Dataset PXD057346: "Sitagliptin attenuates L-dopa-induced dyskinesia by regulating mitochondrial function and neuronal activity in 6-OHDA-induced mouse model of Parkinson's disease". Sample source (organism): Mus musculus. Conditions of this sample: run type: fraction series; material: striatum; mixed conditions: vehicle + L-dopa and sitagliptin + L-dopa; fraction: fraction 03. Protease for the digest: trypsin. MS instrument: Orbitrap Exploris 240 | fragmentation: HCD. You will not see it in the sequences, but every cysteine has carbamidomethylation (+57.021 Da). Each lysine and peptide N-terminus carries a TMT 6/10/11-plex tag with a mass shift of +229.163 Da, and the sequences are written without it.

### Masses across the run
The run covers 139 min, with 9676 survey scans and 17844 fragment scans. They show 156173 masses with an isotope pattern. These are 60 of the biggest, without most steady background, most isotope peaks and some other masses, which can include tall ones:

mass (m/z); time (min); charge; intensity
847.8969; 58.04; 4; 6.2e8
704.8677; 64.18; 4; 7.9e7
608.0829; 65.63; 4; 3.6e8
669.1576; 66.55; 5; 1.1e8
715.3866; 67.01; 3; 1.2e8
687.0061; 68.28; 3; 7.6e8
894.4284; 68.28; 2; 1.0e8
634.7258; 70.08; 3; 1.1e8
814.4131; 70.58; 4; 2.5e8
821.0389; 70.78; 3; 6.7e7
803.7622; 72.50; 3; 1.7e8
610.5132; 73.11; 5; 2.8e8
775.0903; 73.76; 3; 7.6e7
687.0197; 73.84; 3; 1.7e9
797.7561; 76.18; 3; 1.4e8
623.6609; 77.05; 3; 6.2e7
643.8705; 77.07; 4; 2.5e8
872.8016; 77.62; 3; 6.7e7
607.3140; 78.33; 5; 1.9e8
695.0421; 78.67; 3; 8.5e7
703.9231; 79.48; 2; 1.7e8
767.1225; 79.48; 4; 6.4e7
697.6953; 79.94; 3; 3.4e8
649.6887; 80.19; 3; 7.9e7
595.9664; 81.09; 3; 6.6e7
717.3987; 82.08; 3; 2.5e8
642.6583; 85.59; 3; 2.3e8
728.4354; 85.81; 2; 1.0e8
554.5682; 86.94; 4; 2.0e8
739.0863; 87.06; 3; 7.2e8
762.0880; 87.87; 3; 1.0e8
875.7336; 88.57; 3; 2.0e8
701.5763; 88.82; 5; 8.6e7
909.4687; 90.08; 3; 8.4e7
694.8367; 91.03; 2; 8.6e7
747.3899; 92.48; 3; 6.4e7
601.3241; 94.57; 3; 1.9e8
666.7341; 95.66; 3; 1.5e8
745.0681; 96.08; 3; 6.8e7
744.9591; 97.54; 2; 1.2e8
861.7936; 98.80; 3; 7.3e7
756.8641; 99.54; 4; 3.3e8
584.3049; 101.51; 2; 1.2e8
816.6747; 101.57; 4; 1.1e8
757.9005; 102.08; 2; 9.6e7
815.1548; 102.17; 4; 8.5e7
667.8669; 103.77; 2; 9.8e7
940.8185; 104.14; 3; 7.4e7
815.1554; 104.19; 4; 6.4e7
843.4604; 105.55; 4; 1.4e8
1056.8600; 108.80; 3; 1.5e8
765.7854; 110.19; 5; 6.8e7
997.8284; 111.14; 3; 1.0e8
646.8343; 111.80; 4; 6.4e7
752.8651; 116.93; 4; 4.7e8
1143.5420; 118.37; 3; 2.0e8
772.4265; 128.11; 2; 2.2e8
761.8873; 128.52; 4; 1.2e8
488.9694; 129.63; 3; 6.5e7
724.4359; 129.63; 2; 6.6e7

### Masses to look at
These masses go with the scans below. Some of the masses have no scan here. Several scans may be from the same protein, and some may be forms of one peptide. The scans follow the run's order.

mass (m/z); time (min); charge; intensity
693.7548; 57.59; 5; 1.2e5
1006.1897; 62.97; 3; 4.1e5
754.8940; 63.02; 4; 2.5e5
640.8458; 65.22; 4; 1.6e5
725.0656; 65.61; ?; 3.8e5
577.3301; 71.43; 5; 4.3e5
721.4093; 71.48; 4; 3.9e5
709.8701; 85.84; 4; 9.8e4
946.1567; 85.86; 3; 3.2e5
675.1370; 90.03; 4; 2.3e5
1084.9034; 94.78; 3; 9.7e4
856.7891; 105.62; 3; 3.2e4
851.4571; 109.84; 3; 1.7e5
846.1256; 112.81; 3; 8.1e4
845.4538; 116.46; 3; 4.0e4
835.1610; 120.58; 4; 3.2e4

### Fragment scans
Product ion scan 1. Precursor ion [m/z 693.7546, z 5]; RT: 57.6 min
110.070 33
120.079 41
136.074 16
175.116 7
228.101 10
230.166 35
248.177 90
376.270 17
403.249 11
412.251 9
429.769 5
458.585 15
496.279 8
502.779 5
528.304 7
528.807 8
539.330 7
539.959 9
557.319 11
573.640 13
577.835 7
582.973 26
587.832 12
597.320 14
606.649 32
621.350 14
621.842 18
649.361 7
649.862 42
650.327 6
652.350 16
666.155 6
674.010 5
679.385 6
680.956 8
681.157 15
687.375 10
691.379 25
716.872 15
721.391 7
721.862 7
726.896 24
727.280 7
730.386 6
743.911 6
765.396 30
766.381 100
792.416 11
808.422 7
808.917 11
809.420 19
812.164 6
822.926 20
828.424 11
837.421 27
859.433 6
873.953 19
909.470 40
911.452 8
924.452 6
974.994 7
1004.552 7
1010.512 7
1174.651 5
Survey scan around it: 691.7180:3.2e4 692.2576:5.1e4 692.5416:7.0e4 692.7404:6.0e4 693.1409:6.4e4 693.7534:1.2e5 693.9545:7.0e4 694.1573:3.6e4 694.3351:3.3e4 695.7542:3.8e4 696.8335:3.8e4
Sequences that fit:
#1 SMKPPGGESSDLFGSPEEGISSSKPNR (99%)
Peak assignments: 120.079: imm. F; 175.116: y1; 230.166: whole tag; 403.249: b3 2+; 502.779: y7 2+; 528.807: b6 2+; 557.319: b7 2+; 587.832: y9 2+; 621.842: b8 2+; 652.350: y10 2+; 716.872: y11 2+; 765.396: y12 2+; 766.381: b11 2+; 808.917: y13 2+; 809.420: y13 2+ M+1; 822.926: b12 2+; 828.424: y14-H2O 2+; 837.421: y14 2+; 1004.552: y7; 1174.651: y9

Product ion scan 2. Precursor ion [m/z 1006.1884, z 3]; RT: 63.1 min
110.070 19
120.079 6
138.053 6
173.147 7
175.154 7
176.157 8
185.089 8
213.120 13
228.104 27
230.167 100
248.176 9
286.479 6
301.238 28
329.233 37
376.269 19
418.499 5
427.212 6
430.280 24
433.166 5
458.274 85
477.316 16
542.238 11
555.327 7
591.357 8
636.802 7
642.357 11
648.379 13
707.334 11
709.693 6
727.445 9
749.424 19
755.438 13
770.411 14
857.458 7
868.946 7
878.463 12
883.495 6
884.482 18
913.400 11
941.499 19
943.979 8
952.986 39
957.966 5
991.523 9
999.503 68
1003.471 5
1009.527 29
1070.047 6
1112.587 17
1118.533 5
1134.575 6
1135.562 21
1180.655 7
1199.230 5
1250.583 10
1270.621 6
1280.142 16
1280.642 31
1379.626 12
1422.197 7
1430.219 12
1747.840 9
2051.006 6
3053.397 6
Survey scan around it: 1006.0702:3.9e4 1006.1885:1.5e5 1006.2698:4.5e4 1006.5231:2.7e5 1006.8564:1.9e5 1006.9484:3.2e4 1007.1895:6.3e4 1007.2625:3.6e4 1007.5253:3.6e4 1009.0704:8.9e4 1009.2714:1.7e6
Sequences that fit:
#1 VEPSLEDLPAKEN(+0.98)QEETGNTK (99%)
Peak assignments: 185.089: internal-PS; 230.167: whole tag; 301.238: a1; 329.233: b1; 376.269: y1; 427.212: internal-EPSL; 430.280: a2; 458.274: b2; 477.316: y2; 542.238: internal-PSLED; 555.327: b3; 591.357: y3; 642.357: b4; 648.379: y4; 727.445: a5; 749.424: y5; 755.438: b5; 770.411: internal-PAKEN(+0.98); 868.946: y11 2+; 878.463: y6; 884.482: b6; 941.499: b13 2+; 943.979: y13-H2O 2+; 952.986: y13 2+; 999.503: b7; 1009.527: y14 2+; 1070.047: b15 2+; 1112.587: b8; 1118.533: y8-NH3; 1134.575: b16 2+; 1135.562: y8; 1250.583: y9; 1270.621: b19 2+; 1280.142: y19 2+; 1280.642: y19 2+ M+1; 1379.626: y10

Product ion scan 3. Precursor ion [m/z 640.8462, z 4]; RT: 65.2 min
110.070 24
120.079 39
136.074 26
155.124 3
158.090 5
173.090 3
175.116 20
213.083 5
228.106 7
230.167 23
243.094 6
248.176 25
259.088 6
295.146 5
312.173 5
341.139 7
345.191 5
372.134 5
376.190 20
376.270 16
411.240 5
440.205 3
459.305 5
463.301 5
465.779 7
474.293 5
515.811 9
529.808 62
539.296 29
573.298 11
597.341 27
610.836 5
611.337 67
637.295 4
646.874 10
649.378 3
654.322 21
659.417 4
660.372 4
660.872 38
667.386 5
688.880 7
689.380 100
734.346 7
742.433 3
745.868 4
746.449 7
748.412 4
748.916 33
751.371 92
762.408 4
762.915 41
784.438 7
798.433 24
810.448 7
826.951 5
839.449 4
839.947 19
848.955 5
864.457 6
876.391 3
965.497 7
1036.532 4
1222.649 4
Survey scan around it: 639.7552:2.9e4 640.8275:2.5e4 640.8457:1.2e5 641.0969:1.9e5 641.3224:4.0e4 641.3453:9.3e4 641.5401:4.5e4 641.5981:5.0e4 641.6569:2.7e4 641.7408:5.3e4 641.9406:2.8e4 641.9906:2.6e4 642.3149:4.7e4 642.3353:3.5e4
Sequences that fit:
#1 DIDKQYVGFATLPN(+0.98)QVHR (95%)
Peak assignments: 110.070: imm. H; 120.079: imm. F; 136.074: imm. Y; 158.090: y1-NH3; 173.090: internal-AT; 175.116: y1; 213.083: internal-PN(+0.98); 230.167: whole tag; 295.146: y2-NH3; 312.173: y2; 341.139: internal-PN(+0.98)Q; 345.191: b1; 376.190: y6 2+; 411.240: y3; 440.205: internal-PN(+0.98)QV; 465.779: b4 2+; 529.808: b5 2+; 539.296: y4; 573.298: b3; 611.337: b6 2+; 637.295: y5-NH3; 649.378: internal-KQY; 654.322: y5; 660.872: b7 2+; 689.380: b8 2+; 734.346: y6-NH3; 751.371: y6; 762.915: b9 2+; 798.433: b10 2+; 839.947: b11-H2O 2+; 848.955: b11 2+; 864.457: y7; 965.497: y8; 1036.532: y9

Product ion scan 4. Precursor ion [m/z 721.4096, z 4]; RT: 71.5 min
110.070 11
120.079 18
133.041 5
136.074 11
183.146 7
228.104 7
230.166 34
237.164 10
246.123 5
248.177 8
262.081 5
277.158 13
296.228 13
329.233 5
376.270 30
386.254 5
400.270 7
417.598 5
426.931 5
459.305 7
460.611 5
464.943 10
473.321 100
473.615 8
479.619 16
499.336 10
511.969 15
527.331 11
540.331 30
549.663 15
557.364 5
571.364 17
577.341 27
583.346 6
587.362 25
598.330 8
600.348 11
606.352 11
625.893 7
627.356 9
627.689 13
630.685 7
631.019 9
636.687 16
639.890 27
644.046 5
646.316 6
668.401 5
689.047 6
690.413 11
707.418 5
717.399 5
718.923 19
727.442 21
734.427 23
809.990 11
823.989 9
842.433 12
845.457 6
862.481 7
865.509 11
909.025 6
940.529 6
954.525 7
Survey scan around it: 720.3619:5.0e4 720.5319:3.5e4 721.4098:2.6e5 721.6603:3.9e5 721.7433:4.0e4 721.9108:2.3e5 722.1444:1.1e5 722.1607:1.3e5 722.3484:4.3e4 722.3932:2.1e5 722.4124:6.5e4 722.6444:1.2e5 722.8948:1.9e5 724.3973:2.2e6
Sequences that fit:
#1 VAVLDGKHTGPITCLQFNPK (99%)
Peak assignments: 110.070: imm. H; 120.079: imm. F; 133.041: imm. C(cam); 230.166: whole tag; 237.164: y2 2+; 262.081: internal-TC; 329.233: b1; 376.270: y1; 400.270: b2; 426.931: b8 3+; 460.611: b9 3+; 473.321: y2; 479.619: b10 3+; 499.336: b3; 511.969: b11 3+; 549.663: b12 3+; 571.364: b7 2+; 583.346: b13 3+; 587.362: y3; 636.687: b14 3+; 639.890: b8 2+; 690.413: b9 2+; 717.399: y4-NH3; 718.923: b10 2+; 727.442: b5; 734.427: y4; 823.989: b12 2+; 845.457: y5-NH3; 862.481: y5; 865.509: b13-H2O 2+; 954.525: b14 2+

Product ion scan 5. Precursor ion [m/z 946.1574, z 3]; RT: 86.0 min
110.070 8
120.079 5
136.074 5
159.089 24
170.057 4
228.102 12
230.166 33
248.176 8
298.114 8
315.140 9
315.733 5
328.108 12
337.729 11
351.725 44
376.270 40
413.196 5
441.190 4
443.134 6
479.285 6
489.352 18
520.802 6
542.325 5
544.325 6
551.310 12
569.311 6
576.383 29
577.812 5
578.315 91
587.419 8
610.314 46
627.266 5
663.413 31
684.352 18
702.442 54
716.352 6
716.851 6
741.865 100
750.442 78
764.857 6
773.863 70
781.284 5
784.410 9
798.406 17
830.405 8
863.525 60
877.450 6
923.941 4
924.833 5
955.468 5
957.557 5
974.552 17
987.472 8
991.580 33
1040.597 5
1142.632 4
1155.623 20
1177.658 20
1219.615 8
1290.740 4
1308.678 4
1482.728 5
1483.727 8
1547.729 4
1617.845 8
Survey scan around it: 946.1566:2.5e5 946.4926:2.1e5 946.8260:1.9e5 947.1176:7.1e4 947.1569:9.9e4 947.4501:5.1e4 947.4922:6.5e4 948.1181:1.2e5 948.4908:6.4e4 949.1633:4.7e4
Sequences that fit:
#1 KDPTGM(+15.99)DPDDIWQLSSSLK (99%)
Peak assignments: 159.089: imm. W; 230.166: whole tag; 315.140: internal-WQ; 328.108: internal-DPD; 351.725: b2 2+; 376.270: y1; 441.190: internal-PDDI; 443.134: internal-DPDD; 479.285: b5 2+; 489.352: y2; 576.383: y3; 587.419: b1; 610.314: b7 2+; 627.266: internal-PDDIW; 663.413: y4; 702.442: b2; 716.352: b9 2+; 716.851: b9 2+ M+1; 750.442: y5; 764.857: b10-H2O 2+; 773.863: b10 2+; 830.405: b11 2+; 863.525: y6; 957.557: b5; 974.552: y7-NH3; 987.472: b13 2+; 991.580: y7; 1040.597: b6-CH4SO; 1155.623: b7-CH4SO; 1177.658: y8; 1219.615: b7; 1290.740: y9; 1482.728: b10-CH4SO; 1483.727: b10-CH4SO M+1; 1617.845: y12

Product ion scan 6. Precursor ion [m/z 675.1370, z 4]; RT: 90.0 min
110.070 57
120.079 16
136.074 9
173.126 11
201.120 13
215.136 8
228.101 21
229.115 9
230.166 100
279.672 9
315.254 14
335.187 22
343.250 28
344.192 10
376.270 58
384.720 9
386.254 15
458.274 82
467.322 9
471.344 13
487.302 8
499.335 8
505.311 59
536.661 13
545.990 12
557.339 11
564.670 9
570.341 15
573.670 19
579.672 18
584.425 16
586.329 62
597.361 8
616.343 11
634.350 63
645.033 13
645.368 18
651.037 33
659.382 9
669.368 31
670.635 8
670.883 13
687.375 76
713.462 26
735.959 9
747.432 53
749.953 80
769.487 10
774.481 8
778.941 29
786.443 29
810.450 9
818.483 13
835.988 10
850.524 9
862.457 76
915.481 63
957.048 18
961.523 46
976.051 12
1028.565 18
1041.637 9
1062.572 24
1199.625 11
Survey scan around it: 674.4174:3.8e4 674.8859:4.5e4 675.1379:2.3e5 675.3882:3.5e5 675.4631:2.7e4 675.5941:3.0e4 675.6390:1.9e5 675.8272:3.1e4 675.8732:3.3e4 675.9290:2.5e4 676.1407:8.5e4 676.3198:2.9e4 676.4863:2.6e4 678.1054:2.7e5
Sequences that fit:
#1 IN(+0.98)QTVEILKHTVDIEEK (99%)
Peak assignments: 110.070: imm. H; 173.126: internal-TV-CO; 201.120: internal-TV; 229.115: internal-VE; 230.166: whole tag; 315.254: a1; 343.250: b1; 376.270: y1; 458.274: b2; 471.344: internal-LK; 487.302: y2-H2O; 505.311: y2; 545.990: b10 3+; 579.672: b11 3+; 584.425: internal-ILK; 586.329: b3; 616.343: y3-H2O; 634.350: y3; 651.037: b13 3+; 659.382: a4; 669.368: b4-H2O; 670.635: p-H2O 4+; 670.883: p-NH3 4+; 687.375: b4; 713.462: internal-EILK; 747.432: y4; 749.953: b9 2+; 778.941: y9 2+; 786.443: b5; 818.483: b10 2+; 862.457: y5; 915.481: b6; 961.523: y6; 976.051: b13 2+; 1028.565: b7; 1062.572: y7; 1199.625: y8

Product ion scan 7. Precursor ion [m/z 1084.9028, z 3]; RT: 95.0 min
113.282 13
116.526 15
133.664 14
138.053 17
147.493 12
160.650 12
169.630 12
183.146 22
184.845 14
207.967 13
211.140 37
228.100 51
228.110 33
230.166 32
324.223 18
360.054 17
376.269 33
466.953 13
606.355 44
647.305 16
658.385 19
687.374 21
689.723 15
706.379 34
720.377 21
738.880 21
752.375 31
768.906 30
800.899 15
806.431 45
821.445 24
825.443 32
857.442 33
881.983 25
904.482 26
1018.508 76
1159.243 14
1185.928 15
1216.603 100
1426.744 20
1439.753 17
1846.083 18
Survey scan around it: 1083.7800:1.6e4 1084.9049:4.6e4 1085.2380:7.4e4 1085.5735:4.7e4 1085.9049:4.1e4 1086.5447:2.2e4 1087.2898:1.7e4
Sequences that fit:
#1 LTQDSRM(+15.99)ESPIPILPLPTPDAETEK (90%)
Peak assignments: 230.166: whole tag; 324.223: internal-IPI; 376.269: y1; 606.355: y3; 647.305: b9 2+; 687.374: b4; 752.375: b11 2+; 800.899: b12 2+; 806.431: y5; 857.442: b13 2+; 1018.508: y7; 1216.603: y9; 1426.744: y11; 1439.753: b11-CH4SO

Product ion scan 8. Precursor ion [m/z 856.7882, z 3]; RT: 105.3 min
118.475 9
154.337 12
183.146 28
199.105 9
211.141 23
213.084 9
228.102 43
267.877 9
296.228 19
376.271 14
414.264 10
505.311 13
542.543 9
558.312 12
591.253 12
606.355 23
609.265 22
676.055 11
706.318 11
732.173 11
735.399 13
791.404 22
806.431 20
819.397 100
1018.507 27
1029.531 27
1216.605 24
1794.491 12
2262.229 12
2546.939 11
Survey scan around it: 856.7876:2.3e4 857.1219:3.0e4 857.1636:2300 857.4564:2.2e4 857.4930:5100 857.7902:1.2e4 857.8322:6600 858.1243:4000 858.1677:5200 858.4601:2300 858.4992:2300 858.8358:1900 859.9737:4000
Relative to scan 7, the neutral mass is about 684.34 Da lighter. Recurring here: that scan's y1, y3, y5, y7 and y9.
Sequences that fit:
#1 M(+31.99)ESPIPILPLPTPDAETEK (85%)
Peak assignments: 183.146: internal-PI-CO; 199.105: internal-PT; 211.141: internal-PI; 213.084: internal-PD; 376.271: y1; 505.311: y2; 591.253: b3-H2O; 606.355: y3; 609.265: b3; 706.318: b4; 735.399: y4; 791.404: a5; 806.431: y5; 819.397: b5; 1018.507: y7; 1029.531: b7; 1216.605: y9

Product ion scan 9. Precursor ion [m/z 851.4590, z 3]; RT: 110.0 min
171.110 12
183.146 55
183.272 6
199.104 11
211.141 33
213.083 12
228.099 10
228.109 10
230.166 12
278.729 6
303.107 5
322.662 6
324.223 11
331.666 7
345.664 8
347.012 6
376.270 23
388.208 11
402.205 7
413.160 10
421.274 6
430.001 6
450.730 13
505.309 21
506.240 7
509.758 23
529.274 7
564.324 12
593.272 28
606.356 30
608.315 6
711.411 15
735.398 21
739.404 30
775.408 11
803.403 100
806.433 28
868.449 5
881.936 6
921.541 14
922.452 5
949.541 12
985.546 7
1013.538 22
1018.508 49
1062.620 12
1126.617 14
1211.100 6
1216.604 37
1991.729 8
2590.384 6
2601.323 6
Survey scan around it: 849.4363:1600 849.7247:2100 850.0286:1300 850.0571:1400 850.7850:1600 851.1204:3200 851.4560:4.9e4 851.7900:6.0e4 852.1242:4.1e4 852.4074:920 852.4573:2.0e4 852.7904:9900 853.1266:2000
Relative to scan 7, this peptide measures about 700.33 Da lighter. The peaks in common include scan 7's y1, y3, y5, y7 and y9.
Sequences that fit:
#1 M(+15.99)ESPIPILPLPTPDAETEK (99%)
Peak assignments: 171.110: internal-PT-CO; 183.146: internal-PI-CO; 199.104: internal-PT; 211.141: internal-PI; 213.083: internal-PD; 230.166: whole tag; 324.223: internal-IPI; 376.270: y1; 413.160: internal-PDAE; 421.274: internal-PIPI; 505.309: y2; 506.240: b2; 509.758: y7 2+; 529.274: b3-CH4SO; 593.272: b3; 606.356: y3; 735.398: y4; 739.404: b5-CH4SO; 775.408: a5; 803.403: b5; 806.433: y5; 949.541: b7-CH4SO; 985.546: a7; 1013.538: b7; 1018.508: y7; 1062.620: b8-CH4SO; 1126.617: b8; 1216.604: y9

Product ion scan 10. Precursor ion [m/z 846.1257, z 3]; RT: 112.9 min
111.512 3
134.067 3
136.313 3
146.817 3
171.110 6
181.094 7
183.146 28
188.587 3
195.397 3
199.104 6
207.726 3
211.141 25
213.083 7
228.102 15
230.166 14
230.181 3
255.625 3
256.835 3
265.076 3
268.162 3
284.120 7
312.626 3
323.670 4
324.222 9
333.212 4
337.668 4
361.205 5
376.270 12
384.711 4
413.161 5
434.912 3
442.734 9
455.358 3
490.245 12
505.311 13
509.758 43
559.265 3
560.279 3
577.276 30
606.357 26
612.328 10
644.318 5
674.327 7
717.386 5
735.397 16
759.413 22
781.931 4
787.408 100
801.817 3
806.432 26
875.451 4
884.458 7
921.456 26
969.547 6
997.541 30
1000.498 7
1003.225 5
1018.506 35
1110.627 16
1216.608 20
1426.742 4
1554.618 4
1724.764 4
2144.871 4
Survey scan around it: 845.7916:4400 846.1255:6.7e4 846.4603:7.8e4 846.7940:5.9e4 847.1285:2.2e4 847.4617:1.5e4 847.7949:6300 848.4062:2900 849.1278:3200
Relative to scan 9, this peptide measures about 16.00 Da lighter. Recurring here: scan 9's y1, y2, y3, y4, y5, y7, y7 2+ and y9. Shifted by that mass: that scan's b2 to 490.245, b3 to 577.276, b5 to 787.408, b7 to 997.541, b8 to 1110.627.
Sequences that fit:
#1 MESPIPILPLPTPDAETEK (99%)
Peak assignments: 171.110: internal-PT-CO; 181.094: internal-PT-H2O; 183.146: internal-PI-CO; 199.104: internal-PT; 211.141: internal-PI; 213.083: internal-PD; 230.166: whole tag; 284.120: internal-PDA; 324.222: internal-IPI; 333.212: a1; 361.205: b1; 376.270: y1; 413.161: internal-PDAE; 490.245: b2; 505.311: y2; 509.758: y7 2+; 559.265: b3-H2O; 560.279: y8 2+; 577.276: b3; 606.357: y3; 674.327: b4; 717.386: y4-H2O; 735.397: y4; 759.413: a5; 787.408: b5; 806.432: y5; 884.458: b6; 921.456: y6; 969.547: a7; 997.541: b7; 1000.498: y7-H2O; 1018.506: y7; 1110.627: b8; 1216.608: y9; 1426.742: y11

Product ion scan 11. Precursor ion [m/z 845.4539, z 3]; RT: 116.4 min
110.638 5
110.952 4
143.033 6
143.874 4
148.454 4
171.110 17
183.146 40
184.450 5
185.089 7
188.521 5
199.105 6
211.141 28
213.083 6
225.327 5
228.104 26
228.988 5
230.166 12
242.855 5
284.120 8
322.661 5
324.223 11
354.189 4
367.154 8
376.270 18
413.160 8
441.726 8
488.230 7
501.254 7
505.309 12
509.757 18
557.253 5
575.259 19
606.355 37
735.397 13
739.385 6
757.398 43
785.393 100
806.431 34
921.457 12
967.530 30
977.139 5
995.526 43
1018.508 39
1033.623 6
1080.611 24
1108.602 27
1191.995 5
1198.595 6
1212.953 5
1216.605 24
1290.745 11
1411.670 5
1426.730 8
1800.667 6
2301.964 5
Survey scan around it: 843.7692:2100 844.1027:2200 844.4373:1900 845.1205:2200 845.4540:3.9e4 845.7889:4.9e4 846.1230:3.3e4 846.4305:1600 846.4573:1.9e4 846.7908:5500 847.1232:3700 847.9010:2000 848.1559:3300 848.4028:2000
Relative to scan 9, the neutral mass is about 18.02 Da lighter. Recurring here: that scan's y1, y2, y3, y4, y5, y7, y7 2+ and y9. Shifted by that mass: scan 9's b2 to 488.230, b3 to 575.259, b5 to 785.393, b7 to 995.526, b8 to 1108.602.
Sequences that fit:
#1 M(+15.99)E(-18.01)SPIPILPLPTPDAETEK (70%)
#2 M(+15.99)ES(-18.01)PIPILPLPTPDAETEK (20%)
Localization is not certain.
Peak assignments, taking the likeliest candidate: 171.110: internal-PT-CO; 183.146: internal-PI-CO; 185.089: internal-SP; 199.105: internal-PT; 211.141: internal-PI; 213.083: internal-PD; 230.166: whole tag; 284.120: internal-PDA; 324.223: internal-IPI; 376.270: y1; 413.160: internal-PDAE; 488.230: b2; 505.309: y2; 509.757: y7 2+; 557.253: b3-H2O; 575.259: b3; 606.355: y3; 735.397: y4; 757.398: a5; 785.393: b5; 806.431: y5; 921.457: y6; 967.530: a7; 995.526: b7; 1018.508: y7; 1080.611: a8; 1108.602: b8; 1198.595: y9-H2O; 1216.605: y9; 1426.730: y11

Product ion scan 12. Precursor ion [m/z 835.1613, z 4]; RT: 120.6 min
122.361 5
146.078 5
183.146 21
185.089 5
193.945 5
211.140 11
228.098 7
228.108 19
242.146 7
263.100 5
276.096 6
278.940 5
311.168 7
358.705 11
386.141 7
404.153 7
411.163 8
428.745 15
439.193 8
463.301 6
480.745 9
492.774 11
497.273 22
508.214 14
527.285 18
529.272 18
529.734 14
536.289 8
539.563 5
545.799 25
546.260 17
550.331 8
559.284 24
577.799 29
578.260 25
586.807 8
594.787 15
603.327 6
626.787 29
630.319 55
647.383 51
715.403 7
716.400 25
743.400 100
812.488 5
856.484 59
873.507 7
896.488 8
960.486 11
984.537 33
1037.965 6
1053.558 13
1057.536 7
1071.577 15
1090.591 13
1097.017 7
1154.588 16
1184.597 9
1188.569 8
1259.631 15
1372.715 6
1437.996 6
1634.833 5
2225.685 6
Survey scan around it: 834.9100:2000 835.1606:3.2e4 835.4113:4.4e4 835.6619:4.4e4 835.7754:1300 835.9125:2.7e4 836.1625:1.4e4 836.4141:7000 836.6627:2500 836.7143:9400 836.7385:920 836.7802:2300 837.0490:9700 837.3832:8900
Sequences that fit:
#1 EAEALLQSMGLTTDSPIVPPPM(+15.99)S(+79.97)PSSK (95%)
Peak assignments: 183.146: internal-PI-CO; 185.089: internal-SP; 211.140: internal-PI; 242.146: internal-LQ; 276.096: internal-SMG; 358.705: y5-H3PO4 2+; 404.153: internal-QSMG; 439.193: internal-PPPM(+15.99); 463.301: y2; 480.745: y7-H3PO4 2+; 529.272: y8-H3PO4 2+; 529.734: y7 2+; 546.260: y8-CH4SO 2+; 550.331: y3; 559.284: b3; 577.799: y9-H3PO4 2+; 578.260: y8 2+; 594.787: y9-CH4SO 2+; 626.787: y9 2+; 630.319: b4; 647.383: y4; 715.403: a5; 716.400: y5-H3PO4; 743.400: b5; 856.484: b6; 960.486: y7-H3PO4; 984.537: b7; 1053.558: b8-H2O; 1057.536: y8-H3PO4; 1071.577: b8; 1154.588: y9-H3PO4; 1184.597: b9-H2O; 1188.569: y9-CH4SO; 1259.631: b10; 1372.715: b11

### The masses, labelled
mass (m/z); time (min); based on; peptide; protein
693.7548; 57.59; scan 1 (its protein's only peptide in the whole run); SMKPPGGESSDLFGSPEEGISSSKPNR; Jpt2 (rests on one peptide)
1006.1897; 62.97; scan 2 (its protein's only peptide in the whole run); VEPSLEDLPAKEN(+0.98)QEETGNTK; Ermn (rests on one peptide)
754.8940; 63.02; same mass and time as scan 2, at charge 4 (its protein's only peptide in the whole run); VEPSLEDLPAKEN(+0.98)QEETGNTK; Ermn (rests on one peptide)
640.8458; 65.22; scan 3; DIDKQYVGFATLPN(+0.98)QVHR; Septin5
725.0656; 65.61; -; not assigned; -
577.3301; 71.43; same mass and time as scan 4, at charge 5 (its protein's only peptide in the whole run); VAVLDGKHTGPITCLQFNPK; Wdr82 (rests on one peptide)
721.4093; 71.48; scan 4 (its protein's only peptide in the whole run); VAVLDGKHTGPITCLQFNPK; Wdr82 (rests on one peptide)
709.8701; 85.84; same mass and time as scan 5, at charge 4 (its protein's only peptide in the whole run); KDPTGM(+15.99)DPDDIWQLSSSLK; Spcs2 (rests on one peptide)
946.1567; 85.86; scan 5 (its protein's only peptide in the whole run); KDPTGM(+15.99)DPDDIWQLSSSLK; Spcs2 (rests on one peptide)
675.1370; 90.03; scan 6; IN(+0.98)QTVEILKHTVDIEEK; Septin5
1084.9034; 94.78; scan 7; LTQDSRM(+15.99)ESPIPILPLPTPDAETEK; Septin5
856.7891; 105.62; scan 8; M(+31.99)ESPIPILPLPTPDAETEK; Septin5
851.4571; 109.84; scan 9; M(+15.99)ESPIPILPLPTPDAETEK; Septin5
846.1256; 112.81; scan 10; MESPIPILPLPTPDAETEK; Septin5
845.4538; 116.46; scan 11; M(+15.99)E(-18.01)SPIPILPLPTPDAETEK (site uncertain); Septin5
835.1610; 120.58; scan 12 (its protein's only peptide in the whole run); EAEALLQSMGLTTDSPIVPPPM(+15.99)S(+79.97)PSSK; Dync1i2 (rests on one peptide)

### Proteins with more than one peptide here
- Scans 3, 6, 7, 8, 9, 10 and 11: 4 peptides of Septin-5 (Septin5, Q9Z2Q6). These scans cover residues 19-36, 82-98 and 319-343 of its 369 residues.